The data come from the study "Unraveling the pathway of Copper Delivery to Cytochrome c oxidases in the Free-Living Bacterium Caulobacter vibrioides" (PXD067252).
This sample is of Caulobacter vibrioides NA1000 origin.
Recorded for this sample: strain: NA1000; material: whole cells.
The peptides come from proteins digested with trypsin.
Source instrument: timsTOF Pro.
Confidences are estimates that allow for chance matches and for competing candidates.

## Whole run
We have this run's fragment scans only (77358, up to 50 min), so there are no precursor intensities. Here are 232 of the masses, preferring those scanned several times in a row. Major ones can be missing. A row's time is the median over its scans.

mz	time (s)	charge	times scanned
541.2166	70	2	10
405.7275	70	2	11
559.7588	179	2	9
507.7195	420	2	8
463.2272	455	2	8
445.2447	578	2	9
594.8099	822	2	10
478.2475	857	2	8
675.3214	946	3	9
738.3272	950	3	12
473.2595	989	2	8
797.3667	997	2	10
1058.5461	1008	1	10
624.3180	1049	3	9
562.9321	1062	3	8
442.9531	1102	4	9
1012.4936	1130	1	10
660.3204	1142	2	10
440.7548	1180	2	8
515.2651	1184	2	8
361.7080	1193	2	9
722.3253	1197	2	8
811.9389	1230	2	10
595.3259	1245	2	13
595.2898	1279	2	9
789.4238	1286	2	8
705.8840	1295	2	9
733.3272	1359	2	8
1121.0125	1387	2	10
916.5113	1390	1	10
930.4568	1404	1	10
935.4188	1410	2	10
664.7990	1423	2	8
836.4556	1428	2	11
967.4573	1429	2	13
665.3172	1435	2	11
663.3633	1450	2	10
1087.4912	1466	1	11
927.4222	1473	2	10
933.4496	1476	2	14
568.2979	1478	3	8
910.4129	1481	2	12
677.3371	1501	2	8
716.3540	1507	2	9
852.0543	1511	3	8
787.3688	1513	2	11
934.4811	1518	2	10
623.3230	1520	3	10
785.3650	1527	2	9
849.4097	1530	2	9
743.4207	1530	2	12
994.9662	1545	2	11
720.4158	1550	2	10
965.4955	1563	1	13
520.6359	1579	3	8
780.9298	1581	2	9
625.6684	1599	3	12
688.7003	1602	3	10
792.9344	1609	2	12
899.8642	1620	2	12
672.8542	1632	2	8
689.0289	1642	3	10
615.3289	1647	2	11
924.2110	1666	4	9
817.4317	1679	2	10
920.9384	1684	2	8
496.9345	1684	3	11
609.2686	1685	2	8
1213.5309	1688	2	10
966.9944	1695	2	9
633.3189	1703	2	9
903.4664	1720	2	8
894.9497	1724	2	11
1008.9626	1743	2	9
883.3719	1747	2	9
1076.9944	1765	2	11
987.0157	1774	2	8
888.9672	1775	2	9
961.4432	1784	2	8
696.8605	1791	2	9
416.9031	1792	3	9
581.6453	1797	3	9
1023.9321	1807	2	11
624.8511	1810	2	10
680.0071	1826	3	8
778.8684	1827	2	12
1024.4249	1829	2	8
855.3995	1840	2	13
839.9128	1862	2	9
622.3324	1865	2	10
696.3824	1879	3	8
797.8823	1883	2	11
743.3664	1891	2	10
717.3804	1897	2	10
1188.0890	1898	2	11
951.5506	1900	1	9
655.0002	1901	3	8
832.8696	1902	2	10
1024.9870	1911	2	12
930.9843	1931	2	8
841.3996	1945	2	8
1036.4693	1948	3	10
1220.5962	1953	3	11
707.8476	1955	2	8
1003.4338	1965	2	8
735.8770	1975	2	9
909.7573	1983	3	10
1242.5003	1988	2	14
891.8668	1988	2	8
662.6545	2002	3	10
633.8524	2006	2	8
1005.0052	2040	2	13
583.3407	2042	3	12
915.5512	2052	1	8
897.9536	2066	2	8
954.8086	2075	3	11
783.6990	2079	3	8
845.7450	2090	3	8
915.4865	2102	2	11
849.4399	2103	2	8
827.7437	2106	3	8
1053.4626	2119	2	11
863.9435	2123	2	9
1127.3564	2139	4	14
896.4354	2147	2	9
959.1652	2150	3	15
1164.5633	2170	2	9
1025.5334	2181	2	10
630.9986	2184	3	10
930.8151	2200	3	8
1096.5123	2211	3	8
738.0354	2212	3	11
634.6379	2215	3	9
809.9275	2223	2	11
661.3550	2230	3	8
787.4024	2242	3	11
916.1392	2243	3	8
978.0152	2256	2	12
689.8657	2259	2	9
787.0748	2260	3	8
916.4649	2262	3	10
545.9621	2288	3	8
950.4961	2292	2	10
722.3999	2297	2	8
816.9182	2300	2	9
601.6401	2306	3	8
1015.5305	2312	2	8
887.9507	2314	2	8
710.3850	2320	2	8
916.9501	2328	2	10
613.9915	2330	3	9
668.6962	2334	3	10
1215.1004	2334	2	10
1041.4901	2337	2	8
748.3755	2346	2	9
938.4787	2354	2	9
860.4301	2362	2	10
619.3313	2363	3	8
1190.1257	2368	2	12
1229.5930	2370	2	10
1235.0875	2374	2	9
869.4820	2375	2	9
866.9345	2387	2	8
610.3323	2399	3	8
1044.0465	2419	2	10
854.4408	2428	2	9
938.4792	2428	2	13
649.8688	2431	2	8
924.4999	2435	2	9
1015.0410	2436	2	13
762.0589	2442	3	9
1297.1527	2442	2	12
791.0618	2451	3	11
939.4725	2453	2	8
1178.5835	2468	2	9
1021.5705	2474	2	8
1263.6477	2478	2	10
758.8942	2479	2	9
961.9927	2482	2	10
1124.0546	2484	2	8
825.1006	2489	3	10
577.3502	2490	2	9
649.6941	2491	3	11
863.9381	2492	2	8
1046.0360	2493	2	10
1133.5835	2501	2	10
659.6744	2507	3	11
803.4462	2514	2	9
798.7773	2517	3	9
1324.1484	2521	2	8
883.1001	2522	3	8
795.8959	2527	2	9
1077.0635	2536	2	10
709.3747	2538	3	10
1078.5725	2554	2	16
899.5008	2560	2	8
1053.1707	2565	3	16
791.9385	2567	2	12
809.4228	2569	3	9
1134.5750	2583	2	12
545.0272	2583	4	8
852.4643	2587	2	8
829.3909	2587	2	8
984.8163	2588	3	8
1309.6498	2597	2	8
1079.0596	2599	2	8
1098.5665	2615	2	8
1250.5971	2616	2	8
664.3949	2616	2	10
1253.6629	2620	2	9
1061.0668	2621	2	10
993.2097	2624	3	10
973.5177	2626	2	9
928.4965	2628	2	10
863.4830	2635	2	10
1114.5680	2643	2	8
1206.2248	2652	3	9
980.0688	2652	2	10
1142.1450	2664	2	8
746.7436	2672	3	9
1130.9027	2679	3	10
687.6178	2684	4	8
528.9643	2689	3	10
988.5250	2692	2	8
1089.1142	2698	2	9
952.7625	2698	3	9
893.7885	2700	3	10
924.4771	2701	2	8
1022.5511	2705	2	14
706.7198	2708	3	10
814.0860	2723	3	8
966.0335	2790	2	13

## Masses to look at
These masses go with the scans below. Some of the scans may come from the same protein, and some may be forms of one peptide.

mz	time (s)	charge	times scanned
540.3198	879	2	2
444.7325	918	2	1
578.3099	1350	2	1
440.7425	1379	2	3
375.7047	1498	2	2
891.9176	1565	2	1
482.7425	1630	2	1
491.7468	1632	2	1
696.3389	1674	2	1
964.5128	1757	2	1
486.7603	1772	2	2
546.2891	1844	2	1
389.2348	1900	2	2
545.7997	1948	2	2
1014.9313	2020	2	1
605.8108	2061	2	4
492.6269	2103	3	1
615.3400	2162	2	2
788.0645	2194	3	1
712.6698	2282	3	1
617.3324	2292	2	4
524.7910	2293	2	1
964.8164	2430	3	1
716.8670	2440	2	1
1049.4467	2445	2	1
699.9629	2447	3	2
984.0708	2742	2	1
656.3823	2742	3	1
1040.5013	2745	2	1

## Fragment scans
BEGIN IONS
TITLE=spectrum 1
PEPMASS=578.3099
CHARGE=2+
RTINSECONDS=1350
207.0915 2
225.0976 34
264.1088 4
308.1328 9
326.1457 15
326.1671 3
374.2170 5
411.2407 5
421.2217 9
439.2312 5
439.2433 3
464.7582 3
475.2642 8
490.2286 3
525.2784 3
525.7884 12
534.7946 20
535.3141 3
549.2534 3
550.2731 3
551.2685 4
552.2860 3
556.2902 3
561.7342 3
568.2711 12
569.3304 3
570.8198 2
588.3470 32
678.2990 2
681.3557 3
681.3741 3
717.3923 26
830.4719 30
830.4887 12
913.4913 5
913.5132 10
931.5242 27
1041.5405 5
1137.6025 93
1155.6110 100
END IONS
Peak labels:
207.0915: b2-H2O+
225.0976: b2+
308.1328: b3-H2O+
326.1457: b3+
374.2170: y4+
421.2217: b4-H2O+
439.2312: b4+
475.2642: y5+
525.7884: y10-H2O++
534.7946: y10++
568.2711: b5+
588.3470: y6+
681.3557: b6+
717.3923: y7+
830.4719: y8+
913.5132: y9-H2O+
931.5242: y9+
1155.6110: p+
Match: SHTLELTAAGR (confidence 99%)

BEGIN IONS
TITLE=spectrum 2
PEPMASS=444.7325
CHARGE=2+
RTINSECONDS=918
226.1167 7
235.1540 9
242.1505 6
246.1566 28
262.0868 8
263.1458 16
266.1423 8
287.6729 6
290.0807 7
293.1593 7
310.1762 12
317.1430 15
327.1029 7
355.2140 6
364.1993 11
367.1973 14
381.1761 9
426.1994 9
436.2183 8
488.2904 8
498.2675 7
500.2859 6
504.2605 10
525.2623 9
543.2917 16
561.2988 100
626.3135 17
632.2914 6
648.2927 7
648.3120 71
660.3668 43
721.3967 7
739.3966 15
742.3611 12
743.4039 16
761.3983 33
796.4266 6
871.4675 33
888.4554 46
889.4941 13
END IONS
Peak labels: no assignments
Match: no confident match

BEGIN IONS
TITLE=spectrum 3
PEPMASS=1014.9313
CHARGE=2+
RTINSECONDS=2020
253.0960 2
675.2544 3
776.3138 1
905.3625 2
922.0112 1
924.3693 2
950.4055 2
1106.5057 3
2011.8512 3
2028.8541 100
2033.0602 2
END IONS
Peak labels:
253.0960: b2+
675.2544: b5+
776.3138: b6+
905.3625: b7-H2O+
950.4055: y8+
1106.5057: y10+
Match: HDYMQTFGVDSNADIC(+57.02)R (confidence 90%)

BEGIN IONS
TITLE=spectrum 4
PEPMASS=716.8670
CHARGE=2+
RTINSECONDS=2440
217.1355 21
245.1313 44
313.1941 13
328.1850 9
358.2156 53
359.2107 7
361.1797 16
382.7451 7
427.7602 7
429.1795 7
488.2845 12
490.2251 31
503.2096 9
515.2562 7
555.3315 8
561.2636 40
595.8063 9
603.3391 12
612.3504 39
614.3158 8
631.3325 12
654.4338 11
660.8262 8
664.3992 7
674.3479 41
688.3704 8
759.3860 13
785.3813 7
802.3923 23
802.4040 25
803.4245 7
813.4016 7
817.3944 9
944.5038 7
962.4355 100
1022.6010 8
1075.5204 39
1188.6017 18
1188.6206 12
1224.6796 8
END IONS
Peak labels:
217.1355: a2+
245.1313: b2+
358.2156: b3+
361.1797: y3+
490.2251: y4+
561.2636: y5+
603.3391: a5+
631.3325: b5+
674.3479: y6+
759.3860: b6+
785.3813: y7-NH3+
802.4040: y7+
962.4355: y8+
1075.5204: y9+
1188.6017: y10+
Match: LMILC(+57.02)QLAEGER (confidence 99%)

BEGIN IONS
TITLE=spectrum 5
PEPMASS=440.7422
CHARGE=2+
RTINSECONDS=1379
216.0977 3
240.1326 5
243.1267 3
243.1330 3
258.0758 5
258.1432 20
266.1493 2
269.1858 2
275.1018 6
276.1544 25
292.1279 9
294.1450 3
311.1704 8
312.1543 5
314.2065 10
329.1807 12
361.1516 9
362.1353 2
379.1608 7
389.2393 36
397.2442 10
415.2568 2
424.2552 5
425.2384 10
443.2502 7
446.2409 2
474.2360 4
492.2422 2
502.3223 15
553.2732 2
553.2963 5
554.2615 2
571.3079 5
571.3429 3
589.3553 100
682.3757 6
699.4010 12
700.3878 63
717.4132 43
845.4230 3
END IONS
Peak labels:
216.0977: int. QS
243.1330: int. IE
258.1432: y2-H2O+
275.1018: b2-NH3+
276.1544: y2+
292.1279: b2+
311.1704: int. QSL-H2O
314.2065: int. SLI
329.1807: int. QSL
361.1516: b3-H2O+
362.1353: b3-NH3+
379.1608: b3+
389.2393: y3+
443.2502: int. SLIE
474.2360: b4-H2O+
492.2422: b4+
502.3223: y4+
571.3429: y5-H2O+
589.3553: y5+
699.4010: y6-H2O+
700.3878: y6-NH3+
717.4132: y6+
Match: YQSLIEK (confidence 99%)

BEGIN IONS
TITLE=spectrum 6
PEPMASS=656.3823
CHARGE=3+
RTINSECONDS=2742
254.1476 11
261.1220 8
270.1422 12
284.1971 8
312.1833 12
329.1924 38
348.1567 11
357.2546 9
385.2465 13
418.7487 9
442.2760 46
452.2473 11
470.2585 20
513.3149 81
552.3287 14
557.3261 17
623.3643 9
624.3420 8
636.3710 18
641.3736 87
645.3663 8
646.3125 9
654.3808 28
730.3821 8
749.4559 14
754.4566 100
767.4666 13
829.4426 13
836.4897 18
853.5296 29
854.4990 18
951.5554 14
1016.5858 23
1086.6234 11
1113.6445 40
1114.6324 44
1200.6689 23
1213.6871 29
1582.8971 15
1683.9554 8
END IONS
Peak labels:
261.1220: int. PY
284.1971: b3+
329.1924: y3+
348.1567: int. SPY
385.2465: b4+
418.7487: y8-NH3++
442.2760: y4+
470.2585: int. PATIS
513.3149: y5+
557.3261: y10++
624.3420: y6-NH3+
636.3710: b7-H2O+
641.3736: y6+
654.3808: b7+
749.4559: b8-H2O+
754.4566: y7+
767.4666: b8+
836.4897: b9-H2O+
853.5296: y8+
854.4990: b9+
951.5554: b10+
1016.5858: y9+
1086.6234: a11+
1113.6445: y10+
1114.6324: b11+
1200.6689: y11+
1213.6871: b12+
1582.8971: y15+
1683.9554: y16+
Match: LGLTPATISPYVIQALGPR (confidence 99%)

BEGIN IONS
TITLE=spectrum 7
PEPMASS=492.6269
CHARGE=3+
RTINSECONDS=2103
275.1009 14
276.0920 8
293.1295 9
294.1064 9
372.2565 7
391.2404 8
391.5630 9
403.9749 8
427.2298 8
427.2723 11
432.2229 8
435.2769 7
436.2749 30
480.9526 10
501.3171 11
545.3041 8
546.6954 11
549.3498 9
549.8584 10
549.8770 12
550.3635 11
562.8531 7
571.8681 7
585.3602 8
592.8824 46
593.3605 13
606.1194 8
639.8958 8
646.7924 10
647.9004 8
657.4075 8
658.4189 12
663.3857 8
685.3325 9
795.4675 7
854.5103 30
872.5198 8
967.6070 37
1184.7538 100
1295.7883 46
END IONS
Peak labels:
275.1009: b2-NH3+
427.2723: y3-NH3+
436.2749: y7++
501.3171: y4+
592.8824: y10++
647.9004: y11-H2O++
854.5103: y7-NH3+
967.6070: y8-NH3+
1184.7538: y10+
1295.7883: y11-NH3+
Match: YQSLIEKLGLRR (confidence 90%)

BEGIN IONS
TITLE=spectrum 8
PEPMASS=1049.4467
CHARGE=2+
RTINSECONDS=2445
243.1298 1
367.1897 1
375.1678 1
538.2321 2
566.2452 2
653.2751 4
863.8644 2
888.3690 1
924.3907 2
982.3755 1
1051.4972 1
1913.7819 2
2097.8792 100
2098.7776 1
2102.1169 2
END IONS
Peak labels:
538.2321: y4+
566.2452: b5+
653.2751: b6+
863.8644: y15++
924.3907: b9+
2097.8792: p+
Match: GQWHGSDGVWTSFDEMMK (confidence 90%)

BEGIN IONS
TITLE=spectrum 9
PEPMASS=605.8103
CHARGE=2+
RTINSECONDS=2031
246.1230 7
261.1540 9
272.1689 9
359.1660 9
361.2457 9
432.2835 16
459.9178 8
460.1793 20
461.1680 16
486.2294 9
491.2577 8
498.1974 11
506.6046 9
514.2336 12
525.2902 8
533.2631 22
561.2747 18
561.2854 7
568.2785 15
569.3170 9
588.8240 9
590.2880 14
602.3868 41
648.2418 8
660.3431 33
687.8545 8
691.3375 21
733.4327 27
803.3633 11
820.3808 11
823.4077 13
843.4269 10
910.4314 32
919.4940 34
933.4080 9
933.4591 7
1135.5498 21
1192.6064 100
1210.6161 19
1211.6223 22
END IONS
Peak labels:
361.2457: y3+
432.2835: y4+
460.1793: b4-H2O+
461.1680: b4-NH3+
602.3868: y6+
648.2418: b6-H2O+
733.4327: y7+
919.4940: y9+
933.4080: b9-H2O+
1210.6161: p+
1211.6223: p+ M+1
Match: QYGEMGLATLK (confidence 99%)

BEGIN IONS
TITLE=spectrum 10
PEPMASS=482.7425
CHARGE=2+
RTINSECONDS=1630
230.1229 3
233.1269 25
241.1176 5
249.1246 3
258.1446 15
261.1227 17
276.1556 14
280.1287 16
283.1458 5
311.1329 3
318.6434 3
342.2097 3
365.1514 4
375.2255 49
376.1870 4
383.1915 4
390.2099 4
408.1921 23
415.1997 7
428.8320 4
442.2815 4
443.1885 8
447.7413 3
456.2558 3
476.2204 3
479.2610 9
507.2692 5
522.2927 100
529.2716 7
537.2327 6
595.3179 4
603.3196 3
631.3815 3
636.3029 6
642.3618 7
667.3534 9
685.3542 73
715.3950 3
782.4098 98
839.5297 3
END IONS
Peak labels:
233.1269: int. PY-CO
258.1446: y2-H2O+
261.1227: int. PY
276.1556: y2+
280.1287: b3+
375.2255: y3+
376.1870: int. FVE
383.1915: y6-NH3++
408.1921: int. PYF
415.1997: a4+
443.1885: b4+
522.2927: y4+
636.3029: int. PYFVE
667.3534: y5-H2O+
685.3542: y5+
782.4098: y6+
Match: (-18.01)-EAPYFVEK (confidence 75%)

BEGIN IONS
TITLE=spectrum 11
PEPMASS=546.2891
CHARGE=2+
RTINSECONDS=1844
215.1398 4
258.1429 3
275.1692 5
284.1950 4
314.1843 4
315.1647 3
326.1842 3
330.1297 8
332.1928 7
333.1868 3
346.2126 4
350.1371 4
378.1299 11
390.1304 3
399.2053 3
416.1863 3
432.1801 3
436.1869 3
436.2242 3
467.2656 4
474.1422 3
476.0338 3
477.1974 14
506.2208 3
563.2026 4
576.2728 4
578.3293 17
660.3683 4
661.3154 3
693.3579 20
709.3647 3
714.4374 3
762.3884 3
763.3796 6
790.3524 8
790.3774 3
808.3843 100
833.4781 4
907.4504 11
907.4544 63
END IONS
Peak labels:
258.1429: y2-NH3+
275.1692: y2+
284.1950: b3+
314.1843: y3-H2O+
315.1647: y3-NH3+
330.1297: int. VN(+0.98)D
332.1928: y3+
378.1299: int. N(+0.98)DF
477.1974: int. VN(+0.98)DF
578.3293: y5+
661.3154: b6+
693.3579: y6+
790.3774: y7-H2O+
808.3843: y7+
907.4504: y8+
Match: ALVN(+0.98)DFVGQK (confidence 99%)

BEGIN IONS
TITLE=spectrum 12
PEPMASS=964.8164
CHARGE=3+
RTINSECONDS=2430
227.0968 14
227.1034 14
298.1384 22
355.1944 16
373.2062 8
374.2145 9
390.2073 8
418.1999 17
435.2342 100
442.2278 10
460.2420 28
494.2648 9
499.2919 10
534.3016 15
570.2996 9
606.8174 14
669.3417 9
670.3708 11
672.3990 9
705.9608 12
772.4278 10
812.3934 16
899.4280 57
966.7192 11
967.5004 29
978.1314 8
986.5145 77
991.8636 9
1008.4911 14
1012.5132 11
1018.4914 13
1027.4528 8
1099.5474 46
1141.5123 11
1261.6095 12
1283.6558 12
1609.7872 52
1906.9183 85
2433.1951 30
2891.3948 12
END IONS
Peak labels:
227.1034: int. PE
298.1384: int. APE
355.1944: b4-H2O+
373.2062: b4+
435.2342: y3+
442.2278: b5-H2O+
460.2420: b5+
534.3016: y4+
670.3708: b7+
812.3934: y6+
899.4280: y7+
986.5145: b11+
1012.5132: y8+
1099.5474: y9+
1283.6558: b14+
1609.7872: y14+
1906.9183: y17+
2433.1951: y23+
Match: TATVSPITSGAPEAPEANVSLSDYVPYR (confidence 90%)

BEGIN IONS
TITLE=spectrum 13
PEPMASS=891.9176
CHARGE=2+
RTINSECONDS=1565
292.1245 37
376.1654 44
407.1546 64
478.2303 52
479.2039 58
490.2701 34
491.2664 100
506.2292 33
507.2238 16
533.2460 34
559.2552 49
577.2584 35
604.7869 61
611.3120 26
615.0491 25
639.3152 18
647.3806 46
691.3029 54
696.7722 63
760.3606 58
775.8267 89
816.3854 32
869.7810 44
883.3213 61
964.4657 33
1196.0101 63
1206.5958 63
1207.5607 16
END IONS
Peak labels: no assignments
Match: no reliable match

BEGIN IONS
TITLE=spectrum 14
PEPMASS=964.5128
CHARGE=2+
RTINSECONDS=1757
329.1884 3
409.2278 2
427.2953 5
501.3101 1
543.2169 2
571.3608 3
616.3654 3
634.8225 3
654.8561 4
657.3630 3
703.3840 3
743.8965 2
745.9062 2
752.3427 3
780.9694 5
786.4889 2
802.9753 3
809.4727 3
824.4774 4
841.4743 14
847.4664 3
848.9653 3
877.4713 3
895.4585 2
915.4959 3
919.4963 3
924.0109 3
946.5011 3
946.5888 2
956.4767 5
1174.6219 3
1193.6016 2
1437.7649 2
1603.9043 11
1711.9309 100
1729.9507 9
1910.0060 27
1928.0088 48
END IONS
Peak labels: no assignments
Match: unidentified

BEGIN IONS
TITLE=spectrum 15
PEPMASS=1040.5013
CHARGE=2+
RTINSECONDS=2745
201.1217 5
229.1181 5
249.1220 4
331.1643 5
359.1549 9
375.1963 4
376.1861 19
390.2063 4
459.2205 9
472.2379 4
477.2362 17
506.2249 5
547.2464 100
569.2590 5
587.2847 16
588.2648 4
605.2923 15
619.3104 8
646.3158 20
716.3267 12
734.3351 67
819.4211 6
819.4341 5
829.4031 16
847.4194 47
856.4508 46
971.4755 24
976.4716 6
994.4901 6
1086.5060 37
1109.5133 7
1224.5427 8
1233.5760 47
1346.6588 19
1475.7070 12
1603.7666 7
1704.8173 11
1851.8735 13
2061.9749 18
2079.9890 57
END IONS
Peak labels:
201.1217: a2+
229.1181: b2+
249.1220: int. FT
359.1549: int. TQE
375.1963: y3+
376.1861: b3+
459.2205: b4-H2O+
472.2379: int. TQEI
477.2362: b4+
506.2249: int. FTQE
547.2464: y5+
587.2847: b5-H2O+
588.2648: b5-NH3+
605.2923: b5+
646.3158: y6+
716.3267: b6-H2O+
734.3351: b6+
819.4211: a7+
829.4031: b7-H2O+
847.4194: b7+
856.4508: y8+
971.4755: y9+
976.4716: b8-H2O+
994.4901: b8+
1086.5060: y10+
1109.5133: b9+
1224.5427: b10+
1233.5760: y11+
1346.6588: y12+
1475.7070: y13+
1603.7666: y14+
1704.8173: y15+
1851.8735: y16+
2079.9890: p+
Match: DLFTQEIFDDPLVGDEAR (confidence 99%)

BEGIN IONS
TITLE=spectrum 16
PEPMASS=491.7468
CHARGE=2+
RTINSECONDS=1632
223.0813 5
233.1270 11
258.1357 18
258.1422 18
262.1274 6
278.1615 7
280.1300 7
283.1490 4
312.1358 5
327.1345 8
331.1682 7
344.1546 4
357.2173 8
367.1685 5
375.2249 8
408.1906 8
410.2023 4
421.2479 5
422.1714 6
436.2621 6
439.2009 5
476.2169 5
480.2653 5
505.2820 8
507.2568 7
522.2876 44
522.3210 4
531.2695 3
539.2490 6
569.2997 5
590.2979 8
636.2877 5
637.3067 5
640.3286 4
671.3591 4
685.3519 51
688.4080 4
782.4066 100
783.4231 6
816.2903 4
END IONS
Peak labels:
258.1422: y2-H2O+
280.1300: b3-H2O+
357.2173: y3-H2O+
375.2249: y3+
408.1906: int. PYF
507.2568: int. PYFV
522.2876: y4+
539.2490: int. YFVE
685.3519: y5+
782.4066: y6+
Match: EAPYFVEK (confidence 99%)

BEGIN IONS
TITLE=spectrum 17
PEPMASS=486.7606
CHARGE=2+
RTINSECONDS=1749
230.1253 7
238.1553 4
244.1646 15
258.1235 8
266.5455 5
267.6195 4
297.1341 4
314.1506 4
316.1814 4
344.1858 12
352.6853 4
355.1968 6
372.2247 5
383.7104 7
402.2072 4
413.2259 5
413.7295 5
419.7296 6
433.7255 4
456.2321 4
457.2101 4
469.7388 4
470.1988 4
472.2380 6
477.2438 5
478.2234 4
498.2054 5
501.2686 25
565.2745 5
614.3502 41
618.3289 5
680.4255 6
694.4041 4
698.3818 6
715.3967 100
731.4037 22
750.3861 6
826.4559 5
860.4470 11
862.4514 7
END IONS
Peak labels:
230.1253: a2+
244.1646: y2+
258.1235: b2+
355.1968: y3-NH3+
372.2247: y3+
472.2380: int. TLEQ
501.2686: y4+
614.3502: y5+
715.3967: y6+
Match: AWTLEQPK (confidence 99%)

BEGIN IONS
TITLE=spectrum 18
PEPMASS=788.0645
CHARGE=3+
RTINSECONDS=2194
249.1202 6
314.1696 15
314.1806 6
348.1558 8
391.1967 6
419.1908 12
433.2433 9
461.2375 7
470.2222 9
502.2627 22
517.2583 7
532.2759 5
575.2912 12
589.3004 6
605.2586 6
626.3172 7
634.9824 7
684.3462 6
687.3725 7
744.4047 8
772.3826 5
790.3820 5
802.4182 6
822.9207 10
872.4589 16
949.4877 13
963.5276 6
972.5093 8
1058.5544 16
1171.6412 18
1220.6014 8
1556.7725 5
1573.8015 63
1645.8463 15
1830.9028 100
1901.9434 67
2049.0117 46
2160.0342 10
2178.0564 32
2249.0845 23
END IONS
Peak labels:
314.1696: b3+
348.1558: int. AEF
419.1908: int. AEFA
433.2433: a4+
461.2375: b4+
502.2627: y4+
532.2759: b5+
589.3004: b6+
687.3725: y6+
744.4047: y7+
822.9207: y15++
872.4589: y8+
1058.5544: y10+
1171.6412: y11+
1556.7725: y14-NH3+
1573.8015: y14+
1830.9028: y17+
1901.9434: y18+
2049.0117: y19+
2160.0342: y20-H2O+
2178.0564: y20+
2249.0845: y21+
Match: IAEFAGEAC(+57.02)EIISVQGGKPTER (confidence 99%)

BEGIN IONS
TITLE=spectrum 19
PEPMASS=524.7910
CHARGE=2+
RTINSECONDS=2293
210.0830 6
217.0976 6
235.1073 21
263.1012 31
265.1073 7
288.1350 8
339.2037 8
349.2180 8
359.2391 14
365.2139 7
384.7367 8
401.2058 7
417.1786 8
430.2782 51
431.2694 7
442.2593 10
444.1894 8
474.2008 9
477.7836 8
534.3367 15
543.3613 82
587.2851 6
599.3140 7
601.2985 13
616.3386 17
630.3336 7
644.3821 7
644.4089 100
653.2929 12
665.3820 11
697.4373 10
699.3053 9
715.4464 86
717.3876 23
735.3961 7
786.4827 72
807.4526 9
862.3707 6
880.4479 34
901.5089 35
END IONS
Peak labels:
235.1073: a2+
263.1012: b2+
349.2180: y7-H2O++
359.2391: y3+
384.7367: y8-H2O++
430.2782: y4+
543.3613: y5+
601.2985: b6-H2O+
644.4089: y6+
697.4373: y7-H2O+
715.4464: y7+
786.4827: y8+
901.5089: y9+
Match: FDAATIAALR (confidence 99%)

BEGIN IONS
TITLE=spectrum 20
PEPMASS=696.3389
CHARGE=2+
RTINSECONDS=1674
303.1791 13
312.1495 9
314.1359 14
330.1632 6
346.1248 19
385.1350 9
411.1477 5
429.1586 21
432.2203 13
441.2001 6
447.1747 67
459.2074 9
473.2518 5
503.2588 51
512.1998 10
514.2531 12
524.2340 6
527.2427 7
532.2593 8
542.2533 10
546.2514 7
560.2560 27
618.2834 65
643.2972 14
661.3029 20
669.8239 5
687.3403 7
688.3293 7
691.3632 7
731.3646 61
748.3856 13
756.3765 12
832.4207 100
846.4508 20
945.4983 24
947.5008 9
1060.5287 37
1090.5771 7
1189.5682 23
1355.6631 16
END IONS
Peak labels:
303.1791: y3+
314.1359: b3-H2O+
330.1632: int. DIT
346.1248: int. TED
429.1586: b4-H2O+
432.2203: y4+
447.1747: b4+
459.2074: int. TEDI
473.2518: y9++
503.2588: y5+
532.2593: a5+
542.2533: b5-H2O+
560.2560: b5+
618.2834: y6+
643.2972: b6-H2O+
661.3029: b6+
687.3403: p-H2O++
731.3646: y7+
756.3765: b7-H2O+
832.4207: y8+
945.4983: y9+
1060.5287: y10+
1189.5682: y11+
Match: TTEDITLDAEGAR (confidence 99%)
Probably mixed in: SGSASGVVGSAADSLK/2 at m/z 696.85, with b7+ 546.2514, y7+ 691.3632, y8+ 748.3856, y12+ 1090.5771

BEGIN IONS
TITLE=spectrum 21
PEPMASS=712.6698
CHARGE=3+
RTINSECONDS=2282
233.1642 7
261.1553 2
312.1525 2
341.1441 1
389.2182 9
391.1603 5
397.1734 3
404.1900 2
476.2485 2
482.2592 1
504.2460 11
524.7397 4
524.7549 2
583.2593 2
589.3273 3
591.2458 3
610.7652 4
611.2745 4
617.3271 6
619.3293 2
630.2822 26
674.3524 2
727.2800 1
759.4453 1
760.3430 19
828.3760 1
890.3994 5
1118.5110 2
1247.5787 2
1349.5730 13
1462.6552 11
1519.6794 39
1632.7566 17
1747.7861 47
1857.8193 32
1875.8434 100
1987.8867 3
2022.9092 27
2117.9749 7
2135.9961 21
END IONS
Peak labels:
233.1642: a2+
261.1553: b2+
341.1441: int. PEN
389.2182: b3+
391.1603: int. FQD
404.1900: y3+
476.2485: a4+
504.2460: b4+
524.7397: y8++
610.7652: y10++
617.3271: b5+
630.2822: y5+
674.3524: b6+
760.3430: y13++
1349.5730: y11+
1462.6552: y12+
1519.6794: y13+
1632.7566: y14+
1747.7861: y15+
1857.8193: y16-H2O+
1875.8434: y16+
2022.9092: y17+
2135.9961: p+
Match: LFQDLGIEGDRFDPENDR (confidence 99%)

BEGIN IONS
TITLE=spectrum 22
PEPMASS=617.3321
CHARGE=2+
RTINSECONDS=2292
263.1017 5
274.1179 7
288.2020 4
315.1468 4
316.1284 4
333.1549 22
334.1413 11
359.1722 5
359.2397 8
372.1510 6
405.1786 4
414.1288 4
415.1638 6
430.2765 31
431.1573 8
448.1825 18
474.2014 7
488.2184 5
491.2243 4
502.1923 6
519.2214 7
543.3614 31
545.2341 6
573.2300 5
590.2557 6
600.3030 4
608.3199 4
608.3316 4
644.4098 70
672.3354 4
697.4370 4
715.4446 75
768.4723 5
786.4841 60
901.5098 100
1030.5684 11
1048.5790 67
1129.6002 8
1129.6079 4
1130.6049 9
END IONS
Relative to scan 19, the neutral mass is about 185.08 Da heavier. The peaks in common include that scan's y3+, y4+, y5+, y6+, y7+, y8+ and y9+. Moved by the same mass: scan 19's b2+ to 448.1825 (b4+ here).
Peak labels:
263.1017: int. FD
288.2020: y2+
315.1468: b3-H2O+
316.1284: b3-NH3+
333.1549: b3+
334.1413: int. AFD
359.2397: y3+
405.1786: int. AFDA
430.2765: y4+
431.1573: b4-NH3+
448.1825: b4+
491.2243: a5+
502.1923: b5-NH3+
519.2214: b5+
543.3614: y5+
573.2300: b6-NH3+
590.2557: b6+
608.3316: p-H2O++
644.4098: y6+
697.4370: y7-H2O+
715.4446: y7+
768.4723: y8-H2O+
786.4841: y8+
901.5098: y9+
1030.5684: y10-H2O+
1048.5790: y10+
Match: NAFDAATIAALR (confidence 99%)

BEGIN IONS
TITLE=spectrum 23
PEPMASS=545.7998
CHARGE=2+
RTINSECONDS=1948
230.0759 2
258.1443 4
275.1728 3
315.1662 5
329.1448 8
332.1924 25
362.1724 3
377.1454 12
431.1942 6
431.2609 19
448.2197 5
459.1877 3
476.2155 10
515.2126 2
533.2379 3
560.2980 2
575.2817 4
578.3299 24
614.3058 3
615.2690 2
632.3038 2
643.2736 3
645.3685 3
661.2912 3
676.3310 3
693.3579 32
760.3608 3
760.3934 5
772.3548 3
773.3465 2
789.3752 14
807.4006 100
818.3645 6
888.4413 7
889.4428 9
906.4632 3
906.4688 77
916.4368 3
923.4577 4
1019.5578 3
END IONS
Against scan 11, this peptide measures about 0.98 Da lighter. Recurring here: scan 11's y2+, y3+, y5+ and y6+. Shifted by that mass: that scan's y7+ to 807.4006, y8+ to 906.4688.
Peak labels:
230.0759: int. ND
258.1443: y2-NH3+
275.1728: y2+
315.1662: y3-NH3+
329.1448: int. VND
332.1924: y3+
362.1724: int. DFV
377.1454: int. NDF
431.2609: y4+
476.2155: int. VNDF
578.3299: y5+
676.3310: y6-NH3+
693.3579: y6+
807.4006: y7+
889.4428: y8-NH3+
906.4688: y8+
1019.5578: y9+
Match: ALVNDFVGQK (confidence 99%)

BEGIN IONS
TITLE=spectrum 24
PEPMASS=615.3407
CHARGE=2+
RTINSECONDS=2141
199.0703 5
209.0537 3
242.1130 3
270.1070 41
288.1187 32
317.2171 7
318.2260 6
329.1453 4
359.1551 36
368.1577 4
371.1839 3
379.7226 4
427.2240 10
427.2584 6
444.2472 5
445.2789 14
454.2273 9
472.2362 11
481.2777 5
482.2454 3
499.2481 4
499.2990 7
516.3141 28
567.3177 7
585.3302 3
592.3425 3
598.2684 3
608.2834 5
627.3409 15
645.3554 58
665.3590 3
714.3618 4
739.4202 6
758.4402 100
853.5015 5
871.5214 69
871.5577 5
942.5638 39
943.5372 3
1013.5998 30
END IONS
Peak labels:
199.0703: b2-H2O+
270.1070: b3-H2O+
288.1187: b3+
317.2171: y3+
329.1453: int. EAQ
359.1551: b4+
379.7226: y7++
427.2584: y8-H2O++
444.2472: a5+
445.2789: y4+
454.2273: b5-H2O+
472.2362: b5+
516.3141: y5+
567.3177: b6-H2O+
585.3302: b6+
627.3409: y6-H2O+
645.3554: y6+
714.3618: b7+
758.4402: y7+
853.5015: y8-H2O+
871.5214: y8+
942.5638: y9+
1013.5998: y10+
Match: DTAALLEAQGLK (confidence 99%)

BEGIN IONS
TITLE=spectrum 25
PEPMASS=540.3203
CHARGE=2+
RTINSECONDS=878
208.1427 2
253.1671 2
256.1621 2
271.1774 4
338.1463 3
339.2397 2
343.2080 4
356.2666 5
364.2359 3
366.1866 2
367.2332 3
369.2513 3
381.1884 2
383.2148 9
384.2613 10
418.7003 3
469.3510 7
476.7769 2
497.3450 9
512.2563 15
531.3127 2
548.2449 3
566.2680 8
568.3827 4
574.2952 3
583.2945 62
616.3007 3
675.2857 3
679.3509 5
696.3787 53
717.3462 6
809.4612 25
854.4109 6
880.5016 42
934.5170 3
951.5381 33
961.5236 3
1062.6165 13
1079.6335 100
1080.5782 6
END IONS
Peak labels:
253.1671: b3-H2O+
271.1774: b3+
338.1463: int. AEH
356.2666: a4+
366.1866: y3-NH3+
367.2332: b4-NH3+
369.2513: int. AALI
383.2148: y3+
384.2613: b4+
469.3510: a5+
497.3450: b5+
512.2563: y4+
531.3127: p-H2O++
566.2680: y5-NH3+
568.3827: b6+
583.2945: y5+
679.3509: y6-NH3+
696.3787: y6+
809.4612: y7+
880.5016: y8+
934.5170: y9-NH3+
951.5381: y9+
1079.6335: p+
Match: KAALIAEHAR (confidence 99%)

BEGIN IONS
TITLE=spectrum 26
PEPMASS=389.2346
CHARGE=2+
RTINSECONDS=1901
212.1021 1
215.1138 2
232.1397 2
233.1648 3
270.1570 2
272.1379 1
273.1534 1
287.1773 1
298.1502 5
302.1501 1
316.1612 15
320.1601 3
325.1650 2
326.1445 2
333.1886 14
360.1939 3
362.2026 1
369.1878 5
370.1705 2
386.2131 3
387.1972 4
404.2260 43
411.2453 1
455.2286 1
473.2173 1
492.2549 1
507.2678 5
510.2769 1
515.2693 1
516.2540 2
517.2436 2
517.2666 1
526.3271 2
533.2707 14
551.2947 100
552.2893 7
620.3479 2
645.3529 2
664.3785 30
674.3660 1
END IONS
Peak labels:
215.1138: y2-NH3+
232.1397: y2+
302.1501: int. FAT-H2O
316.1612: y3-NH3+
320.1601: int. FAT
333.1886: y3+
386.2131: y4-H2O+
387.1972: y4-NH3+
404.2260: y4+
551.2947: y5+
664.3785: y6+
Match: LLFATGR (confidence 99%)

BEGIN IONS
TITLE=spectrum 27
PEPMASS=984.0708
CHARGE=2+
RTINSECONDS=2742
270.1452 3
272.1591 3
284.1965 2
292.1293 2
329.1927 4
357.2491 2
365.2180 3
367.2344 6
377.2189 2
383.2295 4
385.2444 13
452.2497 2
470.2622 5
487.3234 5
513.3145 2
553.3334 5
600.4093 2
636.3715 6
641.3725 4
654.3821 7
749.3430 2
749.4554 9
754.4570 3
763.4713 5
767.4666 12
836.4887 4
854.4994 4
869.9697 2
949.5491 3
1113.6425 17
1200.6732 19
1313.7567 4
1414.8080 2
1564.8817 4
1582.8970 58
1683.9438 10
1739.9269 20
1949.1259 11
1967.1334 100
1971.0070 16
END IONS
Same neutral mass as scan 6, in a different charge state and at about the same time. Recurring here: scan 6's y3+, y5+, y6+, y7+, y10+, y11+, y15+ and y16+.
Peak labels:
270.1452: int. TPA
272.1591: int. GLT
284.1965: b3+
329.1927: y3+
357.2491: a4+
367.2344: b4-H2O+
383.2295: int. LTPA
385.2444: b4+
470.2622: int. PATIS
513.3145: y5+
553.3334: b6+
636.3715: b7-H2O+
641.3725: y6+
654.3821: b7+
749.4554: b8-H2O+
754.4570: y7+
767.4666: b8+
836.4887: b9-H2O+
854.4994: b9+
1113.6425: y10+
1200.6732: y11+
1313.7567: y12+
1414.8080: y13+
1564.8817: y15-H2O+
1582.8970: y15+
1683.9438: y16+
1967.1334: p+
Match: LGLTPATISPYVIQALGPR (confidence 99%)

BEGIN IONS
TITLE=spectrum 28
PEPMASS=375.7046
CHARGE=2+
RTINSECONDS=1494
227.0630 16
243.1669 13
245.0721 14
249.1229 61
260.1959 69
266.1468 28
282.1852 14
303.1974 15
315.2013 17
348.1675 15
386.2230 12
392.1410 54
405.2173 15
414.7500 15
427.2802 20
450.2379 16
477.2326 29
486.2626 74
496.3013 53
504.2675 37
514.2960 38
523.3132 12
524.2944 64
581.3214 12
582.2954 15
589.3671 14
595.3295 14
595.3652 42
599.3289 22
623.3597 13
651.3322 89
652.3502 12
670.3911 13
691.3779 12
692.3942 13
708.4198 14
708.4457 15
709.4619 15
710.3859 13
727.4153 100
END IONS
Peak labels: no assignments
Match: none found

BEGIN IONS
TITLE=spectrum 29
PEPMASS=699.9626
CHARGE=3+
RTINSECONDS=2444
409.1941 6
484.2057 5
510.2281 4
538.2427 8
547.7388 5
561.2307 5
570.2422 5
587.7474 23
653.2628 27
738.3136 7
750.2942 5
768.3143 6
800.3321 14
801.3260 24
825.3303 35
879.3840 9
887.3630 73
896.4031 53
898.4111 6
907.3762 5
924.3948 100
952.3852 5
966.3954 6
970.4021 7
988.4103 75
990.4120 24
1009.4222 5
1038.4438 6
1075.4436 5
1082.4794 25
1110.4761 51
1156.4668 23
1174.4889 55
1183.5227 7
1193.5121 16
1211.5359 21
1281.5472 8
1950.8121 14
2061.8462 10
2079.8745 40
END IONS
Peak labels:
409.1941: y3+
538.2427: y4+
587.7474: y9++
653.2628: y5+
750.2942: b7-H2O+
768.3143: b7+
800.3321: y6+
825.3303: b8+
887.3630: y7+
896.4031: a9+
907.3762: b9-NH3+
924.3948: b9+
970.4021: y8-H2O+
988.4103: y8+
1082.4794: a10+
1110.4761: b10+
1174.4889: y9+
1183.5227: a11+
1193.5121: b11-H2O+
1211.5359: b11+
Match: GQWHGSDGVWTSFDEMMK (confidence 99%)

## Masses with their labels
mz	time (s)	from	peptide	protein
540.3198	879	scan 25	KAALIAEHAR	rpsO
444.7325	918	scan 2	not assigned	-
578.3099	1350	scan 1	SHTLELTAAGR	MarR-family transcriptional regulator (A0A0H3C9E7)
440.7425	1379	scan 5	YQSLIEK	rpsO
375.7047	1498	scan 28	not assigned	-
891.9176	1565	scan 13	not assigned	-
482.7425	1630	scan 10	(-18.01)-EAPYFVEK (uncertain)	ferredoxin--NADP(+) reductase (A0A0H3CCT2), if the peptide is right
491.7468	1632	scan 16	EAPYFVEK	ferredoxin--NADP(+) reductase (A0A0H3CCT2)
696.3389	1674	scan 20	TTEDITLDAEGAR	DUF4440 domain-containing protein (A0A0H3C5P9)
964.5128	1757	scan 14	not assigned	-
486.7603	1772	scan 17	AWTLEQPK	YjgP/YjgQ family membrane permease (A0A0H3C5Z4)
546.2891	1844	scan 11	ALVN(+0.98)DFVGQK	Methylglutaconyl-CoA hydratase (A0A0H3CA75)
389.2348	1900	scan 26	LLFATGR	Methylglutaconyl-CoA hydratase (A0A0H3CA75)
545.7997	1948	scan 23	ALVNDFVGQK	Methylglutaconyl-CoA hydratase (A0A0H3CA75)
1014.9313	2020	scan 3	HDYMQTFGVDSNADIC(+57.02)R	Ribonucleoside-diphosphate reductase subunit beta (A0A0H3C4U9)
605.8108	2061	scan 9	QYGEMGLATLK	iolE
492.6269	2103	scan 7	YQSLIEKLGLRR	rpsO
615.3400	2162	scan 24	DTAALLEAQGLK	ferredoxin--NADP(+) reductase (A0A0H3CCT2)
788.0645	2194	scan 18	IAEFAGEAC(+57.02)EIISVQGGKPTER	Cytidine deaminase (A0A0H3CBF2)
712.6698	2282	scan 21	LFQDLGIEGDRFDPENDR	ferredoxin--NADP(+) reductase (A0A0H3CCT2)
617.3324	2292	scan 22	NAFDAATIAALR	Methylglutaconyl-CoA hydratase (A0A0H3CA75)
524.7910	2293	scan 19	FDAATIAALR	Methylglutaconyl-CoA hydratase (A0A0H3CA75)
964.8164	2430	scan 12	TATVSPITSGAPEAPEANVSLSDYVPYR	MarR-family transcriptional regulator (A0A0H3C9E7)
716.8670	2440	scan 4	LMILC(+57.02)QLAEGER	ArsR-family transcriptional regulator (A0A0H3CDJ3)
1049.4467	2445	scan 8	GQWHGSDGVWTSFDEMMK	Ribonucleoside-diphosphate reductase subunit beta (A0A0H3C4U9)
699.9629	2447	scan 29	GQWHGSDGVWTSFDEMMK	Ribonucleoside-diphosphate reductase subunit beta (A0A0H3C4U9)
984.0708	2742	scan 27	LGLTPATISPYVIQALGPR	Methylglutaconyl-CoA hydratase (A0A0H3CA75)
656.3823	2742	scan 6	LGLTPATISPYVIQALGPR	Methylglutaconyl-CoA hydratase (A0A0H3CA75)
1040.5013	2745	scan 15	DLFTQEIFDDPLVGDEAR	ferredoxin--NADP(+) reductase (A0A0H3CCT2)

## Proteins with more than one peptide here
- Scans 1 and 12: 2 peptides of MarR-family transcriptional regulator (CCNA_02270, A0A0H3C9E7). These scans cover residues 2-29 and 107-117 of its 169 residues.
- Scans 3, 8 and 29: 2 peptides of Ribonucleoside-diphosphate reductase subunit beta (CCNA_00261, A0A0H3C4U9). These scans cover residues 141-157 and 320-337 of its 347 residues.
- Scans 5, 7 and 25: 3 peptides of Small ribosomal subunit protein uS15 (rpsO, B8GWZ1). These scans cover residues 8-17 and 78-89 of its 89 residues.
- Scans 6, 11, 19, 22, 23, 26 and 27: 5 peptides of Methylglutaconyl-CoA hydratase (CCNA_02251, A0A0H3CA75). These scans cover residues 43-54, 156-174, 178-184 and 231-240 of its 279 residues.
- Scans 15, 16, 21 and 24: 4 peptides of ferredoxin--NADP(+) reductase (CCNA_03314, A0A0H3CCT2). These scans cover residues 48-55, 206-223, 252-269 and 281-292 of its 310 residues. Scan 10 may belong here too.